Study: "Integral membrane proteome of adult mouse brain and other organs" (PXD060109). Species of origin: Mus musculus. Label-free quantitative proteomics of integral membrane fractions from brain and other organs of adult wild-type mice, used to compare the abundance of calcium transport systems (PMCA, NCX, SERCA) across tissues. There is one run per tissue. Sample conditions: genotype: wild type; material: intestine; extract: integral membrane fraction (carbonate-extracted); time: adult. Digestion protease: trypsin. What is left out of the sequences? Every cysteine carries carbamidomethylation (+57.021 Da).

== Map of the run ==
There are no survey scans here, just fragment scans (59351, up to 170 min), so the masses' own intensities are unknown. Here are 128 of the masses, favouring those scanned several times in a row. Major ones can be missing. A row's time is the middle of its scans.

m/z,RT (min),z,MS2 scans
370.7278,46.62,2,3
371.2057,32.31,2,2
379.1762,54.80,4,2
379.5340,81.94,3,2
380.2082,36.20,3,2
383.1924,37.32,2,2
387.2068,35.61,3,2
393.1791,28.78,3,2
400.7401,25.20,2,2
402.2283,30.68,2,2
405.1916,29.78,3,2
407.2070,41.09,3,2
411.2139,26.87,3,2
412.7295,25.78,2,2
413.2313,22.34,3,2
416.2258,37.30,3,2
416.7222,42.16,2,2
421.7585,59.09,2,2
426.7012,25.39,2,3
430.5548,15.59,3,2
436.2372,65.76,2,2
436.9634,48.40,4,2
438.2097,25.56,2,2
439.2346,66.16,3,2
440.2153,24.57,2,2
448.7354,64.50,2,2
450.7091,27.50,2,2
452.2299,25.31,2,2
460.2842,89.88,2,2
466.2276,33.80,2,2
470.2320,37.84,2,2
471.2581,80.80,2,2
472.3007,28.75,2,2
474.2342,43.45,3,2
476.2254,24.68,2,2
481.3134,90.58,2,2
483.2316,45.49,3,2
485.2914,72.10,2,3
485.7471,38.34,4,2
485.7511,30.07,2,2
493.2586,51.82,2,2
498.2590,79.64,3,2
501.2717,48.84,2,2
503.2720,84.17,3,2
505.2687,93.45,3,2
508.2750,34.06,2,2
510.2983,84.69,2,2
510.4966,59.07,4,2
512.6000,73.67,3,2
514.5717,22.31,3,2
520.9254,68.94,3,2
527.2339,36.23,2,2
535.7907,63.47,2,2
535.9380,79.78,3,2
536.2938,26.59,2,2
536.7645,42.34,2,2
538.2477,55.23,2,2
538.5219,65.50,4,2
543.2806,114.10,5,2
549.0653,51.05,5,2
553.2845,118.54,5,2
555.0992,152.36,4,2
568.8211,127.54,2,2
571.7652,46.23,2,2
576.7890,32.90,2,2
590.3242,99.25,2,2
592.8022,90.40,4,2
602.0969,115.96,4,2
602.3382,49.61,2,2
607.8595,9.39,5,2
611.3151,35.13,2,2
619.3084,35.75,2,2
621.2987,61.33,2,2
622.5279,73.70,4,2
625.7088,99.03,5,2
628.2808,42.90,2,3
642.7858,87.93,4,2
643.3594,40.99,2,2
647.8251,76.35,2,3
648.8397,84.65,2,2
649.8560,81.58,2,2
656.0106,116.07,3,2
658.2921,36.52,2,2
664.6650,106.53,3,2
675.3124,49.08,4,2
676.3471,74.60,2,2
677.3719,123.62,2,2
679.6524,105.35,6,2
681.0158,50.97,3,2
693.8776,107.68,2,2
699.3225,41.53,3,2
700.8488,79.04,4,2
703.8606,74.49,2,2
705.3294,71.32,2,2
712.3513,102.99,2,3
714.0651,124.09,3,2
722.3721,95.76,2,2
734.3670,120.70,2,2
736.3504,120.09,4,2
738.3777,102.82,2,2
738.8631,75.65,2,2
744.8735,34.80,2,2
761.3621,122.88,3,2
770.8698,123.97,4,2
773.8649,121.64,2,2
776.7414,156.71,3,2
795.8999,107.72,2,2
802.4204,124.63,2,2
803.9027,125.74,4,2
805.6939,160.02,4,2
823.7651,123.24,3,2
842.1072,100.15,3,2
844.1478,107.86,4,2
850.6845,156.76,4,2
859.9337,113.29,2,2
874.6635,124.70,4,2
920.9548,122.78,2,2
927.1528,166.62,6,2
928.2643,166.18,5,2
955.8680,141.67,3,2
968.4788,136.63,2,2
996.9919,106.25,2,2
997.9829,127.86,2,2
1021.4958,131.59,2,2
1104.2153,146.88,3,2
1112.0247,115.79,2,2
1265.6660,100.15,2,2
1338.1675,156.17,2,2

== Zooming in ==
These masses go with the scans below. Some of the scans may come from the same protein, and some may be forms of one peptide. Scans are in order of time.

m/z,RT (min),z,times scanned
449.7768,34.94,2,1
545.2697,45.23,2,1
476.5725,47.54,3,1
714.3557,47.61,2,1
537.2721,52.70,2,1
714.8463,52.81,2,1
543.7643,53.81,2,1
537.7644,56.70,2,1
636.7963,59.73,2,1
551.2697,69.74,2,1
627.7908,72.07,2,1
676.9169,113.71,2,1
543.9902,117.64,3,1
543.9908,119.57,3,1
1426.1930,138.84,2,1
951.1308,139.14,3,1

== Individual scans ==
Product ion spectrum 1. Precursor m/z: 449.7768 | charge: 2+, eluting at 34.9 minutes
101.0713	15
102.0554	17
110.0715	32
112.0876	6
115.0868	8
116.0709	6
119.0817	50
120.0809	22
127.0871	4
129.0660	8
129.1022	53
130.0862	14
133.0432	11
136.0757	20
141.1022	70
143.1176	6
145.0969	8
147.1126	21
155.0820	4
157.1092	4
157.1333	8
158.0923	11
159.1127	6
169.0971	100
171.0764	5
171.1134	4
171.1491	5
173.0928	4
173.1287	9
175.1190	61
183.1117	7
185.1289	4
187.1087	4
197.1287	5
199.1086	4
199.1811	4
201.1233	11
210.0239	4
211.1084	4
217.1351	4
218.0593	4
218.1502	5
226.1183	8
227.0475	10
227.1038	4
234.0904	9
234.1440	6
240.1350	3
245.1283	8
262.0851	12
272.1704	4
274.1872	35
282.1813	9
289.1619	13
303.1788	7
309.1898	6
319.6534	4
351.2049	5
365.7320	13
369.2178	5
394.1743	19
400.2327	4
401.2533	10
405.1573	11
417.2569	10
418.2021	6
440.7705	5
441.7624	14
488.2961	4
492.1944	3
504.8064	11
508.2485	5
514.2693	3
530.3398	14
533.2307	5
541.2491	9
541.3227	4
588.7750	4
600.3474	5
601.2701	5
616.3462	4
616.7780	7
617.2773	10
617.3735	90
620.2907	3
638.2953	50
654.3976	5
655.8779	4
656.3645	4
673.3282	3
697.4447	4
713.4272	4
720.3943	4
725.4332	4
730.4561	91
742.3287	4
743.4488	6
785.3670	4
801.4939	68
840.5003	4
Peak annotations:
* 112.0876 = imm R-NH3
* 141.1022 = a2
* 157.1092 = y1-H2O
* 157.1333 = int. AI-CO
* 158.0923 = y1-NH3
* 169.0971 = b2
* 173.1287 = int. IS-CO
* 175.1190 = y1
* 183.1117 = int. IS-H2O
* 185.1289 = int. AI
* 201.1233 = int. IS
* 282.1813 = b3
* 309.1898 = y5++
* 351.2049 = b4-H2O
* 365.7320 = y6++
* 400.2327 = y3-NH3
* 401.2533 = y7++
* 417.2569 = y3
* 440.7705 = parent-H2O++
* 530.3398 = y4
* 600.3474 = y5-NH3
* 617.3735 = y5
* 713.4272 = y6-NH3
* 730.4561 = y6
* 801.4939 = y7
Possible sequences: {"PAISINKR": "98%"}

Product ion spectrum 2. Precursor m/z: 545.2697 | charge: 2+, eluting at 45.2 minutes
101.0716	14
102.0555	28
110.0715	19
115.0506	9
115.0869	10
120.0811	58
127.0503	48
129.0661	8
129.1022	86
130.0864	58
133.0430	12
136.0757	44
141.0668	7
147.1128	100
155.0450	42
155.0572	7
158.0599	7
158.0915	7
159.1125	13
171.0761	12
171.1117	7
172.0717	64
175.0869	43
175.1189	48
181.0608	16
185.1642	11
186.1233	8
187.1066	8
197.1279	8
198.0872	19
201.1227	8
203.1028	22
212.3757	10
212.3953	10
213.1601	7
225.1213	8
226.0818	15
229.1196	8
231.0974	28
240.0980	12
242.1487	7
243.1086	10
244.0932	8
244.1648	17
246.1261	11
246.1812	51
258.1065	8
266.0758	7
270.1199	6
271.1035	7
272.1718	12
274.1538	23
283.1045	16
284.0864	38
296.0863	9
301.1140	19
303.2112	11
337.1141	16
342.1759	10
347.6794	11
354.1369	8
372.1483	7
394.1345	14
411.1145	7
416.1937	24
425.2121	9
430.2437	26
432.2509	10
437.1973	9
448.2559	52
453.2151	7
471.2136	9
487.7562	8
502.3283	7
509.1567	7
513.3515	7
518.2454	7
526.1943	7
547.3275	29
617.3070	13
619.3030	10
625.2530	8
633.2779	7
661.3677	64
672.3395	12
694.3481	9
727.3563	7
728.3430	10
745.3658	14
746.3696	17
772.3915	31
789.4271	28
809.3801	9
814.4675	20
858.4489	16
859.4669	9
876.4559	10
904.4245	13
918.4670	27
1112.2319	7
Peak annotations:
* 101.0716 = imm Q
* 102.0555 = imm E
* 129.1022 = y1-H2O
* 130.0864 = y1-NH3
* 147.1128 = y1
* 155.0450 = b2-NH3
* 172.0717 = b2
* 246.1812 = y2
* 283.1045 = b3-H2O
* 284.0864 = b3-NH3
* 301.1140 = b3
* 342.1759 = int. QNV
* 372.1483 = int. NEQ
* 416.1937 = int. NVW(+15.99)
* 430.2437 = y3-H2O
* 448.2559 = y3
* 526.1943 = b5-NH3
* 547.3275 = y4
* 625.2530 = b6-NH3
* 661.3677 = y5
* 772.3915 = y6-NH3
* 789.4271 = y6
* 918.4670 = y7
Possible sequences: {"GNEQNVW(+15.99)VK": "90%"}

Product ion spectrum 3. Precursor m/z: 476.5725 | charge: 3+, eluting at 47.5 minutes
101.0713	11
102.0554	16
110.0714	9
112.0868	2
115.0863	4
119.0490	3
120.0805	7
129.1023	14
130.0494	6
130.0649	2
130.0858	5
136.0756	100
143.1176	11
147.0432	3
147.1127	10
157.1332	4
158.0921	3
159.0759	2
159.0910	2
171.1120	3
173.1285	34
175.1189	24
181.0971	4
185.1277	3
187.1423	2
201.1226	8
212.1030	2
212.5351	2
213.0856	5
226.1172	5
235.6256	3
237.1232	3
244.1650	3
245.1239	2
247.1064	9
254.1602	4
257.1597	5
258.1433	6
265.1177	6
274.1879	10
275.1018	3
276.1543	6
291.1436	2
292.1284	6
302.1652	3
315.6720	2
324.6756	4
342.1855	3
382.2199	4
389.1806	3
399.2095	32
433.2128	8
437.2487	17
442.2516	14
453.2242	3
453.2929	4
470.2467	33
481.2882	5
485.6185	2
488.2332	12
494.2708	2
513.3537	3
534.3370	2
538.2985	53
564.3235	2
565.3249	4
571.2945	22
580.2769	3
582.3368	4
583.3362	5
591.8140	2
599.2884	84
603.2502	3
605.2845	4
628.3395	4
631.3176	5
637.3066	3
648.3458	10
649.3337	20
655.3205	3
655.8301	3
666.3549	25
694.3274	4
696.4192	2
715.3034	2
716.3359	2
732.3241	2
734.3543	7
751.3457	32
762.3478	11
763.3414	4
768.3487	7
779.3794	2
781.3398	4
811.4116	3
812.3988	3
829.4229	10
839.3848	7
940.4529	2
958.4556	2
Peak annotations:
* 101.0713 = imm Q
* 102.0554 = imm E
* 112.0868 = imm R-NH3
* 136.0756 = imm Y
* 158.0921 = y1-NH3
* 175.1189 = y1
* 235.6256 = b5++
* 237.1232 = int. TY-CO
* 247.1064 = int. TY-H2O
* 257.1597 = y2-NH3
* 265.1177 = int. TY
* 274.1879 = y2
* 291.1436 = b6-H2O++
* 292.1284 = int. YQ
* 324.6756 = y5-H2O++
* 342.1855 = b3
* 399.2095 = b4
* 437.2487 = y3
* 442.2516 = a5
* 453.2242 = b5-NH3
* 470.2467 = b5
* 538.2985 = y4
* 571.2945 = a6
* 599.2884 = b6
* 648.3458 = y5-H2O
* 649.3337 = y5-NH3
* 666.3549 = y5
* 734.3543 = a7
* 762.3478 = b7
* 811.4116 = y6-H2O
* 812.3988 = y6-NH3
* 829.4229 = y6
* 940.4529 = y7-H2O
* 958.4556 = y7
Possible sequences: {"RANGAEYQTYVR": "99%"}
Likely interfering peptide: RPQVTLQDPDEK/3 at m/z 475.92, with y1 147.1127, b2 254.1602, y2 276.1543, b3 382.2199, b4 481.2882, y4 488.2332, b5 582.3368

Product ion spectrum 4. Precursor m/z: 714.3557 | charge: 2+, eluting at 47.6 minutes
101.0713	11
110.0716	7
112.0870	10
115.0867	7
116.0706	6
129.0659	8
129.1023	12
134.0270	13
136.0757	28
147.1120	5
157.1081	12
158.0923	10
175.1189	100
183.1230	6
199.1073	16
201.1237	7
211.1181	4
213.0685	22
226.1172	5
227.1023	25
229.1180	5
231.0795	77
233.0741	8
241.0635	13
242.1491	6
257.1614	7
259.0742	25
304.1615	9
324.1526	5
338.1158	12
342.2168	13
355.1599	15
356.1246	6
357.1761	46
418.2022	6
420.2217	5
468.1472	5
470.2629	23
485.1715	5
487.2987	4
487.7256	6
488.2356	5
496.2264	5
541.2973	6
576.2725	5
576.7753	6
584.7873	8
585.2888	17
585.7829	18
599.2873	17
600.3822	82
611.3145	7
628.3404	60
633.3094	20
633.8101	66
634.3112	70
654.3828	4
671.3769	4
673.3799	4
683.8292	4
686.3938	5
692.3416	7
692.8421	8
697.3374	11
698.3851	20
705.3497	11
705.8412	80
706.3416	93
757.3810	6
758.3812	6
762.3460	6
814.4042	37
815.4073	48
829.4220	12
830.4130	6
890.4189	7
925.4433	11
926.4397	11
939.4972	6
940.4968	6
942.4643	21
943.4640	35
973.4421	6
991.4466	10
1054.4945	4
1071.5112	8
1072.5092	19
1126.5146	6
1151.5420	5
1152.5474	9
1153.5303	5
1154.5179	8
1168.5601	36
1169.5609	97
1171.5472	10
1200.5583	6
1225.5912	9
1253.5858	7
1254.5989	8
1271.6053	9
Same neutral mass as scan 3, in a different charge state and at about the same time. Recurring here: scan 3's b6, b7, y1 and y6.
Peak annotations:
* 101.0713 = imm Q
* 112.0870 = imm R-NH3
* 136.0757 = imm Y
* 157.1081 = y1-H2O
* 158.0923 = y1-NH3
* 175.1189 = y1
* 211.1181 = b2-NH3
* 257.1614 = y2-NH3
* 420.2217 = y3-NH3
* 487.7256 = b9-NH3++
* 496.2264 = b9++
* 599.2873 = b6
* 705.3497 = parent-H2O++
* 705.8412 = parent-NH3++
* 706.3416 = parent-NH3++ isotope
* 762.3460 = b7
* 829.4220 = y6
* 890.4189 = b8
* 973.4421 = b9-H2O
* 991.4466 = b9
* 1154.5179 = b10
* 1200.5583 = y10
* 1225.5912 = a11
* 1253.5858 = b11
* 1254.5989 = y11-NH3
* 1271.6053 = y11
Possible sequences: {"RANGAEYQTYVR": "99%"}

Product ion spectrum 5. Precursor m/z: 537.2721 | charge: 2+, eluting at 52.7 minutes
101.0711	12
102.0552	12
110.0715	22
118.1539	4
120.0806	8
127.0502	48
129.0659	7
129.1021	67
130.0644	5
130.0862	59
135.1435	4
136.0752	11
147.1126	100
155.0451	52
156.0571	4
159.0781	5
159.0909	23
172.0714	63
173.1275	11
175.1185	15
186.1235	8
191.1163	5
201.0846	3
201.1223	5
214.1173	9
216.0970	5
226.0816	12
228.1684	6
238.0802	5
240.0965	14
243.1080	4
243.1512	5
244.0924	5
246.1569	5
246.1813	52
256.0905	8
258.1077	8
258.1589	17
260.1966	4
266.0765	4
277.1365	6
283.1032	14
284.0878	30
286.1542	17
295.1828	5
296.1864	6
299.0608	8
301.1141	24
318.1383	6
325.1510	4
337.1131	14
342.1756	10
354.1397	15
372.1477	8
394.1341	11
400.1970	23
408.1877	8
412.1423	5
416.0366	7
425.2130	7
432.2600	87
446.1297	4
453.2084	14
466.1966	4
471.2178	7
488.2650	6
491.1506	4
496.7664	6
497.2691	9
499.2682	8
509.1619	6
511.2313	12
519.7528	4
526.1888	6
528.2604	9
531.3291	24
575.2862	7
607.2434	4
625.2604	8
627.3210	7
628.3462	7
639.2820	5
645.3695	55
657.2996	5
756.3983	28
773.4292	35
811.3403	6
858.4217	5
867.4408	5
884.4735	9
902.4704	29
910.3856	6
Relative to scan 2, this peptide measures about 16.00 Da lighter. Recurring here: scan 2's b2, b3, y1 and y2. Shifted by that mass: that scan's y3 to 432.2600, y4 to 531.3291, y5 to 645.3695, y6 to 773.4292, y7 to 902.4704.
Peak annotations:
* 101.0711 = imm Q
* 102.0552 = imm E
* 129.1021 = y1-H2O
* 130.0862 = y1-NH3
* 147.1126 = y1
* 155.0451 = b2-NH3
* 159.0909 = imm W
* 172.0714 = b2
* 186.1235 = int. NV-CO
* 214.1173 = int. NV
* 216.0970 = int. NE-CO
* 226.0816 = int. NE-H2O
* 228.1684 = y2-H2O
* 240.0965 = int. EQ-H2O
* 243.1080 = int. QN
* 244.0924 = int. NE
* 246.1813 = y2
* 258.1077 = int. EQ
* 258.1589 = int. VW-CO
* 283.1032 = b3-H2O
* 284.0878 = b3-NH3
* 286.1542 = int. VW
* 301.1141 = b3
* 342.1756 = int. QNV
* 354.1397 = int. NEQ-H2O
* 372.1477 = int. NEQ
* 400.1970 = int. NVW
* 412.1423 = b4-NH3
* 432.2600 = y3
* 471.2178 = int. EQNV
* 499.2682 = int. NVWV
* 526.1888 = b5-NH3
* 531.3291 = y4
* 625.2604 = b6-NH3
* 628.3462 = y5-NH3
* 645.3695 = y5
* 756.3983 = y6-NH3
* 773.4292 = y6
* 811.3403 = b7-NH3
* 902.4704 = y7
Possible sequences: {"GNEQNVWVK": "99%"}

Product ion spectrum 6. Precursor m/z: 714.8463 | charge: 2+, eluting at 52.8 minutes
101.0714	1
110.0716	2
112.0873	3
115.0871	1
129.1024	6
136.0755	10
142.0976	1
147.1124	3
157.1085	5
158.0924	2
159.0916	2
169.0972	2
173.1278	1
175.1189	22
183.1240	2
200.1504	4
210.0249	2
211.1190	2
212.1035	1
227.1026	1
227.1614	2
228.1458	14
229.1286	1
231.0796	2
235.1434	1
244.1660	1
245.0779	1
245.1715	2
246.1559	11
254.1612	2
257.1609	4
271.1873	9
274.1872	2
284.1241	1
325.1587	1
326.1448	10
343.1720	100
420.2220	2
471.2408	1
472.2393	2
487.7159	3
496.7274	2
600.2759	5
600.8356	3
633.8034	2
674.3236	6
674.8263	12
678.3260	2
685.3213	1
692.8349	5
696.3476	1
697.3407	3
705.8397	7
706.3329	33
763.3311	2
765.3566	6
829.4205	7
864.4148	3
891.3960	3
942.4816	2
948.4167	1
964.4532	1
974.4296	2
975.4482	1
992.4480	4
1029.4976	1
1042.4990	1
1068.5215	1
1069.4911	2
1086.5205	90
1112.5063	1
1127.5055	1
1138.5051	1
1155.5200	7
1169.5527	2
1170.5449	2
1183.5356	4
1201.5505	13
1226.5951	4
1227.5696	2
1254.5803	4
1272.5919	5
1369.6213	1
Compared with scan 4, the neutral mass is about 0.98 Da heavier. Recurring here: scan 4's y1 and y6. Shifted by that mass, divided by the ion's charge: that scan's b6 to 600.2759, b7 to 763.3311, b8 to 891.3960, b9 to 992.4480, b9++ to 496.7274.
Peak annotations:
* 101.0714 = imm Q
* 112.0873 = imm R-NH3
* 136.0755 = imm Y
* 157.1085 = y1-H2O
* 158.0924 = y1-NH3
* 175.1189 = y1
* 200.1504 = a2
* 211.1190 = b2-NH3
* 228.1458 = b2
* 257.1609 = y2-NH3
* 274.1872 = y2
* 325.1587 = b3-H2O
* 326.1448 = b3-NH3
* 343.1720 = b3
* 420.2220 = y3-NH3
* 487.7159 = b9-H2O++
* 496.7274 = b9++
* 600.2759 = b6
* 705.8397 = parent-H2O++
* 706.3329 = parent-NH3++
* 763.3311 = b7
* 829.4205 = y6
* 891.3960 = b8
* 964.4532 = a9
* 974.4296 = b9-H2O
* 992.4480 = b9
* 1029.4976 = y8
* 1068.5215 = y9-H2O
* 1069.4911 = y9-NH3
* 1086.5205 = y9
* 1127.5055 = a10
* 1155.5200 = b10
* 1183.5356 = y10-H2O
* 1201.5505 = y10
* 1254.5803 = b11
* 1272.5919 = y11
Possible sequences: {"RAN(+0.98)GAEYQTYVR": "99%"}

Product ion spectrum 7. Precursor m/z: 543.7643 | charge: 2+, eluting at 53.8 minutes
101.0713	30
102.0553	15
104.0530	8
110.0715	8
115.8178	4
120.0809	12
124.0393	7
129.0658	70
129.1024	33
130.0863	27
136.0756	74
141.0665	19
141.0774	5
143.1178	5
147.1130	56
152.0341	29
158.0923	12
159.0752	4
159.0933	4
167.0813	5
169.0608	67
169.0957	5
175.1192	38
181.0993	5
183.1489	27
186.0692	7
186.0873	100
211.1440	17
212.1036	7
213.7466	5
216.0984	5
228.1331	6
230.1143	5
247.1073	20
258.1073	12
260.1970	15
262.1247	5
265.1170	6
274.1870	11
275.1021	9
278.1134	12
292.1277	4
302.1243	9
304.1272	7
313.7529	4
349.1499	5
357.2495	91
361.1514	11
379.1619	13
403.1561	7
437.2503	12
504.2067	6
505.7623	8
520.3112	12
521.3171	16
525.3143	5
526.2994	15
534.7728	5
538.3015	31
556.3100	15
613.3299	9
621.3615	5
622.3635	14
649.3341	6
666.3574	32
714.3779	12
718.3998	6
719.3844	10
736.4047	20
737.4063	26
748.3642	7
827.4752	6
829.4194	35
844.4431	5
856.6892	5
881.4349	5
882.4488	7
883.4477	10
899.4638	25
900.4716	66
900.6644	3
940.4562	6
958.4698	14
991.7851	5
Against scan 3, this peptide measures about 341.18 Da lighter. Recurring here: that scan's y1, y2, y3, y4, y5, y6 and y7. Shifted by that mass: scan 3's b5 to 129.0658 (b2 here), b6 to 258.1073 (b3 here).
Peak annotations:
* 101.0713 = a2
* 102.0553 = imm E
* 129.0658 = b2
* 136.0756 = imm Y
* 158.0923 = y1-NH3
* 175.1192 = y1
* 230.1143 = a3
* 258.1073 = b3
* 274.1870 = y2
* 437.2503 = y3
* 538.3015 = y4
* 649.3341 = y5-NH3
* 666.3574 = y5
* 829.4194 = y6
* 940.4562 = y7-H2O
* 958.4698 = y7
Possible sequences: {"GAEYQTYVR": "99%"}

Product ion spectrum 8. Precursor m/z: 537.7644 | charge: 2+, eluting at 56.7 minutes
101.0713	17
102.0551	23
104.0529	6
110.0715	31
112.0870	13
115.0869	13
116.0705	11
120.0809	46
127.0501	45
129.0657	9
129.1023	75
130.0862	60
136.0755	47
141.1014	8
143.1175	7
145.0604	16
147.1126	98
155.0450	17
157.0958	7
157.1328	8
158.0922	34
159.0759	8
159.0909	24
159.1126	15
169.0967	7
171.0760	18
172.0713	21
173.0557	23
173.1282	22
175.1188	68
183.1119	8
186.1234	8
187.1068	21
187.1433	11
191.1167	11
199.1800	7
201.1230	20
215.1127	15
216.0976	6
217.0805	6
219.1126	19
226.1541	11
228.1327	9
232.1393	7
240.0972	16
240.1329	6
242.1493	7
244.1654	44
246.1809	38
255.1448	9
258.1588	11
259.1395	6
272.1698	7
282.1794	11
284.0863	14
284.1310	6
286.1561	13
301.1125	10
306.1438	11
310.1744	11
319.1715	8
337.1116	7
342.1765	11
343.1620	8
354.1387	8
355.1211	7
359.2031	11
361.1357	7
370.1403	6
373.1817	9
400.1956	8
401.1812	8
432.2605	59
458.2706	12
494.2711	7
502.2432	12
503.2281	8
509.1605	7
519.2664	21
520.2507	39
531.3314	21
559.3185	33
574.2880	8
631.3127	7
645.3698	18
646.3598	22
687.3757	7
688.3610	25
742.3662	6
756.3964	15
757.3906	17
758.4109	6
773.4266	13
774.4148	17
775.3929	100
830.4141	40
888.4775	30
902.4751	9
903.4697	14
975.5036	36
Against scan 5, this peptide measures about 0.98 Da heavier. Shared peaks include scan 5's b2, b3, y1, y2, y3 and y4. Moved by the same mass: that scan's y5 to 646.3598, y6 to 774.4148.
Peak annotations:
* 101.0713 = imm Q
* 102.0551 = imm E
* 129.1023 = y1-H2O
* 130.0862 = y1-NH3
* 147.1126 = y1
* 155.0450 = b2-NH3
* 159.0909 = imm W
* 172.0713 = b2
* 246.1809 = y2
* 284.0863 = b3-NH3
* 301.1125 = b3
* 343.1620 = int. QN(+0.98)V
* 401.1812 = int. N(+0.98)VW
* 432.2605 = y3
* 531.3314 = y4
* 646.3598 = y5
* 757.3906 = y6-NH3
* 774.4148 = y6
Possible sequences: {"GNEQN(+0.98)VWVK": "80%", "GNEQ(+0.98)NVWVK": "15%"}
The doubt is over which residue is modified.

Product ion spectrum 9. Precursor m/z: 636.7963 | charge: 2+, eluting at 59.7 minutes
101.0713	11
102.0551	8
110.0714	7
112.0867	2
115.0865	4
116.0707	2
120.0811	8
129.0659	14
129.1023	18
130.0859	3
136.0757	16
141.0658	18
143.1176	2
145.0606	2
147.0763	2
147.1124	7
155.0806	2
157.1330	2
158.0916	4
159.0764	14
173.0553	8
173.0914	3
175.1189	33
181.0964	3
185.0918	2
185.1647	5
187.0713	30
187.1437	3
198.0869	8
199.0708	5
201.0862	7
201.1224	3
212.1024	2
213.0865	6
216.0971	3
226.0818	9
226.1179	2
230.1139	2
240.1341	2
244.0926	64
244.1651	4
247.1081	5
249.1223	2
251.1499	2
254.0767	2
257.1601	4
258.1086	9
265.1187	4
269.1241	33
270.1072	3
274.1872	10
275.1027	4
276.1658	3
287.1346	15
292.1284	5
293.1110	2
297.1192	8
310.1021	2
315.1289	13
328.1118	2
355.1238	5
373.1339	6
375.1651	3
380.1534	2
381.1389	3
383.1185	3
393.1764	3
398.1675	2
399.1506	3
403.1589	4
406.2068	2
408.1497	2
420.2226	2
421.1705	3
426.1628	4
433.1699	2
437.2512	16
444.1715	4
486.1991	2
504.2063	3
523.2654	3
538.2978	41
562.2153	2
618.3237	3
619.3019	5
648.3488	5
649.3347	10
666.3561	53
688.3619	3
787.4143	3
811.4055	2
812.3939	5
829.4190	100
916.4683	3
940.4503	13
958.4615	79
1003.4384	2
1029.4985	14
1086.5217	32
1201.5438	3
Compared with scan 6, the neutral mass is about 156.10 Da lighter. Recurring here: that scan's y1, y2, y6, y8, y9 and y10. Shifted by that mass: scan 6's b3 to 187.0713 (b2 here), b6 to 444.1715 (b5 here).
Peak annotations:
* 101.0713 = imm Q
* 102.0551 = imm E
* 112.0867 = imm R-NH3
* 129.0659 = int. GA
* 136.0757 = imm Y
* 145.0606 = int. N(+0.98)G-CO
* 158.0916 = y1-NH3
* 159.0764 = a2
* 173.0553 = int. N(+0.98)G
* 173.0914 = int. AE-CO
* 175.1189 = y1
* 187.0713 = b2
* 201.0862 = int. AE
* 212.1024 = int. QT-H2O
* 216.0971 = a3
* 226.0818 = b3-H2O
* 230.1139 = int. QT
* 244.0926 = b3
* 247.1081 = int. TY-H2O
* 257.1601 = y2-NH3
* 258.1086 = int. GAE
* 265.1187 = int. TY
* 274.1872 = y2
* 275.1027 = int. EY-H2O
* 287.1346 = a4
* 292.1284 = int. YQ
* 293.1110 = int. EY
* 297.1192 = b4-H2O
* 315.1289 = b4
* 373.1339 = int. N(+0.98)GAE
* 375.1651 = int. YQT-H2O
* 393.1764 = int. YQT
* 403.1589 = int. EYQ-H2O
* 406.2068 = y6-H2O++
* 420.2226 = y3-NH3
* 421.1705 = int. EYQ
* 426.1628 = b5-H2O
* 437.2512 = y3
* 444.1715 = b5
* 538.2978 = y4
* 648.3488 = y5-H2O
* 649.3347 = y5-NH3
* 666.3561 = y5
* 811.4055 = y6-H2O
* 812.3939 = y6-NH3
* 829.4190 = y6
* 940.4503 = y7-H2O
* 958.4615 = y7
* 1029.4985 = y8
* 1086.5217 = y9
* 1201.5438 = y10
Possible sequences: {"AN(+0.98)GAEYQTYVR": "99%"}

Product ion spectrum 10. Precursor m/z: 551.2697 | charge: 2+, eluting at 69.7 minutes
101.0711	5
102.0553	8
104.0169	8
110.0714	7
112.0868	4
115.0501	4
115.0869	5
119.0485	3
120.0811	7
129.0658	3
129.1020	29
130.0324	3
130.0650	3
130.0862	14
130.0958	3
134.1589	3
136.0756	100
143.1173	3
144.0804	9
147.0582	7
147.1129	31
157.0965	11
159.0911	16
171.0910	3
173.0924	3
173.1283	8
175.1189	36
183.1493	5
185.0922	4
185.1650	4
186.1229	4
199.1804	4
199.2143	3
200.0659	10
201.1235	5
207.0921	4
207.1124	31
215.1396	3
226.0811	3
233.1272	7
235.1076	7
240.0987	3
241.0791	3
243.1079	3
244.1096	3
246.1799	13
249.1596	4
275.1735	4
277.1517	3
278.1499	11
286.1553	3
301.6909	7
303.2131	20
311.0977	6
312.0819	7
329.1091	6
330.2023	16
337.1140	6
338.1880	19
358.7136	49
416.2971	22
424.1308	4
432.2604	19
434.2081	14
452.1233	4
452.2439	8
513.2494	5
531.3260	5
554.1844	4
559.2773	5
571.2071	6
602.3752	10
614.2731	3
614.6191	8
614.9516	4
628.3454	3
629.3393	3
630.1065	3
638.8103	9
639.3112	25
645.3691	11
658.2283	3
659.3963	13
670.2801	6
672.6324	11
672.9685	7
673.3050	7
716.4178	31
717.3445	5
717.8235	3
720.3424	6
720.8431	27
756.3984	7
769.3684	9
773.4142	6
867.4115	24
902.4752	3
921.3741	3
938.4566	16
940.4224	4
Relative to scan 5, the neutral mass is about 28.00 Da heavier. Recurring here: scan 5's y1, y2, y3, y4, y5 and y7. Moved by the same mass: scan 5's b2 to 200.0659, b3 to 329.1091.
Peak annotations:
* 101.0711 = imm Q
* 102.0553 = imm E
* 129.1020 = y1-H2O
* 130.0862 = y1-NH3
* 147.1129 = y1
* 159.0911 = imm W
* 200.0659 = b2
* 246.1799 = y2
* 311.0977 = b3-H2O
* 312.0819 = b3-NH3
* 329.1091 = b3
* 432.2604 = y3
* 531.3260 = y4
* 554.1844 = b5-NH3
* 571.2071 = b5
* 628.3454 = y5-NH3
* 645.3691 = y5
* 670.2801 = b6
* 756.3984 = y6-NH3
* 902.4752 = y7
Possible sequences: {"(+27.99)-GNEQNVWVK": "85%"}

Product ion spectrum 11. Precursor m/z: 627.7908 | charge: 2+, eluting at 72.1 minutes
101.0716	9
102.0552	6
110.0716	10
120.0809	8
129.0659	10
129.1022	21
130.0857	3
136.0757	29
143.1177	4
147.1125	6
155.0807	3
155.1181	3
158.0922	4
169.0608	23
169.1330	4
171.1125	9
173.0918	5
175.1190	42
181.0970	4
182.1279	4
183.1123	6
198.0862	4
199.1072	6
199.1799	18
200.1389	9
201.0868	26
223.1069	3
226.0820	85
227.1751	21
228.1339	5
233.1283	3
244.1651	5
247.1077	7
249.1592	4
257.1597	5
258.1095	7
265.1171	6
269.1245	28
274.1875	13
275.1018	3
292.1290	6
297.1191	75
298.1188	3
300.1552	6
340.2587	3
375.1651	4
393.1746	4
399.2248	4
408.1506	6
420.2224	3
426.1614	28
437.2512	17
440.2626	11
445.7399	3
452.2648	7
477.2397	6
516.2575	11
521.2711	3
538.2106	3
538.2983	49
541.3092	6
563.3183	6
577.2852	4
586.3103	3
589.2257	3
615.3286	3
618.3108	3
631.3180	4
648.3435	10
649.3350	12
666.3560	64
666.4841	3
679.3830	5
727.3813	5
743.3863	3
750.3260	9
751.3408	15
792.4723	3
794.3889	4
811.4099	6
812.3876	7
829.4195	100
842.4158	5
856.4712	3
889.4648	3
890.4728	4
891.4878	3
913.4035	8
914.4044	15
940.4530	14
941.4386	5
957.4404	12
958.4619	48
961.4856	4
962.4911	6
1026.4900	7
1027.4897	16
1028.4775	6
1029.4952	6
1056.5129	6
Against scan 9, the neutral mass is about 18.01 Da lighter. Shared peaks include scan 9's y1, y2, y3, y4, y5, y6, y7 and y8. Moved by the same mass: scan 9's b2 to 169.0608, b3 to 226.0820, b4 to 297.1191, b5 to 426.1614.
Peak annotations:
* 101.0716 = imm Q
* 102.0552 = imm E
* 129.0659 = int. GA
* 136.0757 = imm Y
* 158.0922 = y1-NH3
* 169.0608 = b2
* 173.0918 = int. AE-CO
* 175.1190 = y1
* 198.0862 = a3
* 201.0868 = int. AE
* 226.0820 = b3
* 247.1077 = int. TY-H2O
* 257.1597 = y2-NH3
* 258.1095 = int. GAE
* 265.1171 = int. TY
* 269.1245 = a4
* 274.1875 = y2
* 292.1290 = int. YQ
* 297.1191 = b4
* 375.1651 = int. YQT-H2O
* 393.1746 = int. YQT
* 408.1506 = b5-H2O
* 420.2224 = y3-NH3
* 426.1614 = b5
* 437.2512 = y3
* 521.2711 = y4-NH3
* 538.2983 = y4
* 589.2257 = b6
* 648.3435 = y5-H2O
* 649.3350 = y5-NH3
* 666.3560 = y5
* 811.4099 = y6-H2O
* 812.3876 = y6-NH3
* 829.4195 = y6
* 940.4530 = y7-H2O
* 941.4386 = y7-NH3
* 958.4619 = y7
* 1029.4952 = y8
Possible sequences: {"AN(-17.03)GAEYQTYVR": "75%"}

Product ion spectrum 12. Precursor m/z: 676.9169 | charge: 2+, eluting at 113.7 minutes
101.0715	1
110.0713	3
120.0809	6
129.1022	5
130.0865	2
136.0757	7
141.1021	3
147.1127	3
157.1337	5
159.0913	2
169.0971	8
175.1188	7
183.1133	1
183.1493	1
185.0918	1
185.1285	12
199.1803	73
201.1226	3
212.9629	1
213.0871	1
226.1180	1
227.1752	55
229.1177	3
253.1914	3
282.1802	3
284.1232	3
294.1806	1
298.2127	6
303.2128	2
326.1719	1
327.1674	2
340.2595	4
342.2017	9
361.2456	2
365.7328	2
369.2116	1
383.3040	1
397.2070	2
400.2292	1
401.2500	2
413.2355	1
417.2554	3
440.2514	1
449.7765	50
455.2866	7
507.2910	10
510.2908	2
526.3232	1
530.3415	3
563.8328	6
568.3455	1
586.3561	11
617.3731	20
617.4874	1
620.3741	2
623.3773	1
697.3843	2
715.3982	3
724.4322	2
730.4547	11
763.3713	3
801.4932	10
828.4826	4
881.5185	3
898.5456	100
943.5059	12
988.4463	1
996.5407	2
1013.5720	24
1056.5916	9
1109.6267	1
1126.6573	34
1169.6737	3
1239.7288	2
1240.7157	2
Against scan 1, this peptide measures about 454.28 Da heavier. Shared peaks include scan 1's y1, y3, y4, y5, y6, y6++, y7 and y7++. Shifted by that mass: that scan's b2 to 623.3773 (b6 here).
Peak annotations:
* 141.1021 = int. PA-CO
* 157.1337 = int. AI-CO
* 169.0971 = int. PA
* 175.1188 = y1
* 183.1133 = int. IS-H2O
* 185.0918 = int. DP-CO
* 185.1285 = int. AI
* 199.1803 = a2
* 201.1226 = int. IS
* 213.0871 = int. DP
* 227.1752 = b2
* 229.1177 = int. LD
* 282.1802 = int. PAI
* 284.1232 = int. DPA
* 303.2128 = y2
* 326.1719 = int. LDP
* 340.2595 = b3
* 342.2017 = int. ILD
* 365.7328 = y6++
* 369.2116 = int. PAIS
* 397.2070 = int. LDPA
* 400.2292 = y3-NH3
* 401.2500 = y7++
* 417.2554 = y3
* 449.7765 = y8++
* 455.2866 = b4
* 507.2910 = y9++
* 530.3415 = y4
* 563.8328 = y10++
* 617.3731 = y5
* 620.3741 = y11++
* 623.3773 = b6
* 730.4547 = y6
* 801.4932 = y7
* 881.5185 = y8-NH3
* 898.5456 = y8
* 996.5407 = y9-NH3
* 1013.5720 = y9
* 1109.6267 = y10-NH3
* 1126.6573 = y10
Possible sequences: {"IILDPAISINKR": "99%"}

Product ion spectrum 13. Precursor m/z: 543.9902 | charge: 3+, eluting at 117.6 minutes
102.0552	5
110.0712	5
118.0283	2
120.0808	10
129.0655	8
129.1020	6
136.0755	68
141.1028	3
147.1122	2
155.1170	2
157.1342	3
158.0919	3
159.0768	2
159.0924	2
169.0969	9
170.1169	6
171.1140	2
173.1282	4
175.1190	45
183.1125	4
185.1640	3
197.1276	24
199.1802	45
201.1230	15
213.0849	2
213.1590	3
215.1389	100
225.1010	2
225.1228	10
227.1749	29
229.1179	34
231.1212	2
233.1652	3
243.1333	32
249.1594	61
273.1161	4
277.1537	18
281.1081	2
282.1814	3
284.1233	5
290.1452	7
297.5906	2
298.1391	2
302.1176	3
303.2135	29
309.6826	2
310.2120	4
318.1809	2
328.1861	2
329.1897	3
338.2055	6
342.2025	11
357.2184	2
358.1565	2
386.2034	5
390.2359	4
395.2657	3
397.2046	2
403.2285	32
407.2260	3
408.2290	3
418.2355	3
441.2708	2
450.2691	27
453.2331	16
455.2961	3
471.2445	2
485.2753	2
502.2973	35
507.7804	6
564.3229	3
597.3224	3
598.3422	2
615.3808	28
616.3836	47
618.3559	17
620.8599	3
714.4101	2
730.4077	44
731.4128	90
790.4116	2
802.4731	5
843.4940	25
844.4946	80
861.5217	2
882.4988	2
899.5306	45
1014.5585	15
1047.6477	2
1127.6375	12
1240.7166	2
Peak annotations:
* 136.0755 = imm Y
* 158.0919 = y1-NH3
* 175.1190 = y1
* 249.1594 = a2
* 277.1537 = b2
* 282.1814 = int. PAI
* 284.1233 = int. DPA
* 303.2135 = y2
* 309.6826 = y5++
* 342.2025 = int. ILD
* 357.2184 = y6-H2O++
* 390.2359 = b3
* 397.2046 = int. LDPA
* 418.2355 = y3
* 441.2708 = y8-H2O++
* 450.2691 = y8++
* 507.7804 = y9++
* 564.3229 = y10++
* 597.3224 = int. PAISIN(+0.98)
* 618.3559 = y5
* 620.8599 = y11++
* 714.4101 = y6-NH3
* 802.4731 = y7
* 882.4988 = y8-NH3
* 899.5306 = b8
* 1014.5585 = y9
* 1127.6375 = y10
* 1240.7166 = y11
Possible sequences: {"YIIILDPAISIN(+0.98)KR": "99%"}

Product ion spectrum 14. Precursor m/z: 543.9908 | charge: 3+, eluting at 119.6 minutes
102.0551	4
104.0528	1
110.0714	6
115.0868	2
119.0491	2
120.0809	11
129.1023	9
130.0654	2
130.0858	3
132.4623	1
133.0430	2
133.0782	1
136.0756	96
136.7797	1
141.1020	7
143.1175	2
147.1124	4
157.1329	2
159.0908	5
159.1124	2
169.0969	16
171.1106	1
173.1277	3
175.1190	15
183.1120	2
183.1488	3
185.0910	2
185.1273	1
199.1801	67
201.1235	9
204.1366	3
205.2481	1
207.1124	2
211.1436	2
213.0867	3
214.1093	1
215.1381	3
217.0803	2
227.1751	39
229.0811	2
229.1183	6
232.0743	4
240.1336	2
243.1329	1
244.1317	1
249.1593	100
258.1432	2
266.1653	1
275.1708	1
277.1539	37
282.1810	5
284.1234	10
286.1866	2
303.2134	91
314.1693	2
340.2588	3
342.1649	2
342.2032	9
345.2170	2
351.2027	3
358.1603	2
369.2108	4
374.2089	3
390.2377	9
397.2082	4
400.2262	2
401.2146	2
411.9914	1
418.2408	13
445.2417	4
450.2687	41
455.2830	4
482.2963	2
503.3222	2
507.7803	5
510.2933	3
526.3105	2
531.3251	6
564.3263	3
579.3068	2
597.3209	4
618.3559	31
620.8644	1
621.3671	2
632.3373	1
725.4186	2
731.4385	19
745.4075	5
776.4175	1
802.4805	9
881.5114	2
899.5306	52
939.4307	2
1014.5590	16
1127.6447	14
The same precursor as scan 13, but 2 min later. Shared peaks include scan 13's y5, y7, y8++, y9, y9++, y10, y10++ and y11++.
Peak annotations:
* 136.0756 = imm Y
* 141.1020 = int. PA-CO
* 157.1329 = int. AI-CO
* 169.0969 = int. PA
* 173.1277 = int. IS-CO
* 175.1190 = y1
* 183.1120 = int. IS-H2O
* 185.0910 = int. DP-CO
* 185.1273 = int. AI
* 199.1801 = int. II-CO
* 201.1235 = int. IS
* 213.0867 = int. DP
* 227.1751 = int. II
* 229.1183 = int. LD
* 249.1593 = a2
* 266.1653 = y4++
* 277.1539 = b2
* 282.1810 = int. PAI
* 284.1234 = int. DPA
* 286.1866 = y2-NH3
* 303.2134 = y2
* 340.2588 = int. III
* 342.2032 = int. ILD
* 369.2108 = int. PAIS
* 390.2377 = b3
* 397.2082 = int. LDPA
* 401.2146 = y3-NH3
* 418.2408 = y3
* 450.2687 = y8++
* 455.2830 = int. IILD
* 482.2963 = int. PAISI
* 503.3222 = b4
* 507.7803 = y9++
* 531.3251 = y4
* 564.3263 = y10++
* 597.3209 = int. PAISIN(+0.98)
* 618.3559 = y5
* 620.8644 = y11++
* 621.3671 = y11++ isotope
* 731.4385 = b6
* 802.4805 = y7
* 881.5114 = b8-H2O
* 899.5306 = b8
* 1014.5590 = y9
* 1127.6447 = y10
Possible sequences: {"YIIILDPAISIN(+0.98)KR": "99%"}

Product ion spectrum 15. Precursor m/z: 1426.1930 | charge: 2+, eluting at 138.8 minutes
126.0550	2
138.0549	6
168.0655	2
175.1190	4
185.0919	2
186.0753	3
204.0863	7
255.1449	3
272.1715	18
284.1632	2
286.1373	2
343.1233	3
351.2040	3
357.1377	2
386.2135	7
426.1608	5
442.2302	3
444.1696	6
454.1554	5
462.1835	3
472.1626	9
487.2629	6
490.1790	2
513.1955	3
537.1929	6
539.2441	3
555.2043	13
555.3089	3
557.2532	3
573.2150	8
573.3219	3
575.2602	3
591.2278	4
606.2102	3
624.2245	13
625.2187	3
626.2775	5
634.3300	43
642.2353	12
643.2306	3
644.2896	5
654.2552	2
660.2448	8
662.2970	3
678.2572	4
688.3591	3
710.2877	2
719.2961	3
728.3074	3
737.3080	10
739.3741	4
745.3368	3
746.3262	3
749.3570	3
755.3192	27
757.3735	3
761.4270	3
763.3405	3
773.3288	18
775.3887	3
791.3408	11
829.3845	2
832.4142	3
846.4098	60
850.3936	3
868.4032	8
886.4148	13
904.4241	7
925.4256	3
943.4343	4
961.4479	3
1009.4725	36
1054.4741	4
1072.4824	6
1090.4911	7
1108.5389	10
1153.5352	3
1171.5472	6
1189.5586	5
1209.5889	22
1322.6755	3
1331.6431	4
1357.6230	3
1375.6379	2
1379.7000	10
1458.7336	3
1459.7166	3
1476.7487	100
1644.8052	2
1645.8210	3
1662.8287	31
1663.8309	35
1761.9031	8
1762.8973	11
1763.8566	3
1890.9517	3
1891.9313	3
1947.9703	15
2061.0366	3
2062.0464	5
Peak annotations:
* 175.1190 = y1
* 255.1449 = y2-NH3
* 272.1715 = y2
* 286.1373 = int. GEV
* 386.2135 = y3
* 462.1835 = a5
* 472.1626 = b5-H2O
* 487.2629 = y4
* 490.1790 = b5
* 573.2150 = b6-H2O
* 591.2278 = b6
* 634.3300 = y5
* 660.2448 = b7-H2O
* 678.2572 = b7
* 749.3570 = y6
* 773.3288 = b8-H2O
* 791.3408 = b8
* 829.3845 = y7-NH3
* 846.4098 = y7
* 886.4148 = b9-H2O
* 904.4241 = b9
* 943.4343 = b10-H2O
* 961.4479 = b10
* 1009.4725 = y8
* 1072.4824 = b11-H2O
* 1090.4911 = b11
* 1108.5389 = y9
* 1171.5472 = b12-H2O
* 1189.5586 = b12
* 1209.5889 = y10
* 1322.6755 = y11
* 1357.6230 = b13-H2O
* 1375.6379 = b13
* 1379.7000 = y12
* 1458.7336 = y13-H2O
* 1459.7166 = y13-NH3
* 1476.7487 = y13
* 1644.8052 = y14-H2O
* 1645.8210 = y14-H2O isotope
* 1662.8287 = y14
* 1663.8309 = y14 isotope
* 1761.9031 = y15
* 1762.8973 = y15 isotope
* 1890.9517 = y16
* 1947.9703 = y17
* 2061.0366 = y18
* 2062.0464 = y18 isotope
Possible sequences: {"ESDGTTSLIGEVWPGLTVYPDFTNPR": "99%"}

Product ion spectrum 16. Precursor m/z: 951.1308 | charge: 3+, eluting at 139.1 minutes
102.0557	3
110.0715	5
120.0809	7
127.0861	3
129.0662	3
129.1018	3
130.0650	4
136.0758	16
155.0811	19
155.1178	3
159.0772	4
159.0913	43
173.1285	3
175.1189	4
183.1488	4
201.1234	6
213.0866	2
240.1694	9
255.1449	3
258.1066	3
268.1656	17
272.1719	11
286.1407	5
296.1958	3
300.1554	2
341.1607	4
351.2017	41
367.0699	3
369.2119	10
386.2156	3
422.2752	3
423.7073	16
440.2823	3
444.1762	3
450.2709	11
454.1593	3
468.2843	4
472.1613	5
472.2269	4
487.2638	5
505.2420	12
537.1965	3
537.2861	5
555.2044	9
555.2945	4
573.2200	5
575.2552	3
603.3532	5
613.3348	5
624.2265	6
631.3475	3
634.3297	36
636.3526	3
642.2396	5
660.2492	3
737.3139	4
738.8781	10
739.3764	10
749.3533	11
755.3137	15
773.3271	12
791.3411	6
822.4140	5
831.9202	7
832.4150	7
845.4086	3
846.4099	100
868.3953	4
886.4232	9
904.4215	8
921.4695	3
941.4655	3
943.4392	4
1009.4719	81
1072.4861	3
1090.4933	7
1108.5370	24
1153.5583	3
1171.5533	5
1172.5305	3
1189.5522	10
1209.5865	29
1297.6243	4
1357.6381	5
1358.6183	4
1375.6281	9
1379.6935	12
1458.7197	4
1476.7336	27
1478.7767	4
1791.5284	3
The same neutral mass as scan 15, in a different charge state and at about the same time. Shared peaks include scan 15's y5, y6, y7, y8, y9, y10, y12 and y13.
Peak annotations:
* 102.0557 = a1
* 120.0809 = imm F
* 127.0861 = int. PG-CO
* 136.0758 = imm Y
* 155.0811 = int. PG
* 159.0772 = int. GT
* 159.0913 = imm W
* 173.1285 = int. SL-CO
* 175.1189 = y1
* 201.1234 = int. SL
* 213.0866 = int. PD
* 255.1449 = y2-NH3
* 268.1656 = int. PGL
* 272.1719 = y2
* 286.1407 = int. GEV
* 300.1554 = int. IGE
* 341.1607 = int. WPG
* 369.2119 = int. PGLT
* 386.2156 = y3
* 423.7073 = y7++
* 468.2843 = int. PGLTV
* 472.1613 = b5-H2O
* 487.2638 = y4
* 505.2420 = y8++
* 573.2200 = b6-H2O
* 631.3475 = int. PGLTVY
* 634.3297 = y5
* 660.2492 = b7-H2O
* 738.8781 = y13++
* 739.3764 = y13++ isotope
* 749.3533 = y6
* 773.3271 = b8-H2O
* 791.3411 = b8
* 831.9202 = y14++
* 832.4150 = y14++ isotope
* 846.4099 = y7
* 886.4232 = b9-H2O
* 904.4215 = b9
* 943.4392 = b10-H2O
* 1009.4719 = y8
* 1072.4861 = b11-H2O
* 1090.4933 = b11
* 1108.5370 = y9
* 1171.5533 = b12-H2O
* 1189.5522 = b12
* 1209.5865 = y10
* 1357.6381 = b13-H2O
* 1375.6281 = b13
* 1379.6935 = y12
* 1458.7197 = y13-H2O
* 1476.7336 = y13
Possible sequences: {"ESDGTTSLIGEVWPGLTVYPDFTNPR": "99%"}

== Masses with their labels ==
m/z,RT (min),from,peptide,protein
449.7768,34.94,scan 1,PAISINKR,Sis
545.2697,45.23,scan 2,GNEQNVW(+15.99)VK,Sis
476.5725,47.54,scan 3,RANGAEYQTYVR,Sis
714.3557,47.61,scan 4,RANGAEYQTYVR,Sis
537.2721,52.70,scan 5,GNEQNVWVK,Sis
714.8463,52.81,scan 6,RAN(+0.98)GAEYQTYVR,Sis
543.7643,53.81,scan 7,GAEYQTYVR,Sis
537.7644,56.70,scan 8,GNEQN(+0.98)VWVK (site uncertain),Sis
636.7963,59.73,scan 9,AN(+0.98)GAEYQTYVR,Sis
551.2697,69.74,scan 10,(+27.99)-GNEQNVWVK,Sis
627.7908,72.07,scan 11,AN(-17.03)GAEYQTYVR (uncertain),"Sis, if the peptide is right"
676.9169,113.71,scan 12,IILDPAISINKR,Sis
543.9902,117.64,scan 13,YIIILDPAISIN(+0.98)KR,Sis
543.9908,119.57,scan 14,YIIILDPAISIN(+0.98)KR,Sis
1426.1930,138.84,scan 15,ESDGTTSLIGEVWPGLTVYPDFTNPR,Sis
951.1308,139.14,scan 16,ESDGTTSLIGEVWPGLTVYPDFTNPR,Sis

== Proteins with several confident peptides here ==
- Scans 1, 2, 3, 4, 5, 6, 7, 8, 9, 10, 12, 13, 14, 15 and 16: 8 peptides of Sucrase-isomaltase, intestinal (Sis, F8VQM5). These scans cover residues 412-471 of its 1818 residues. Scan 11 may belong here too.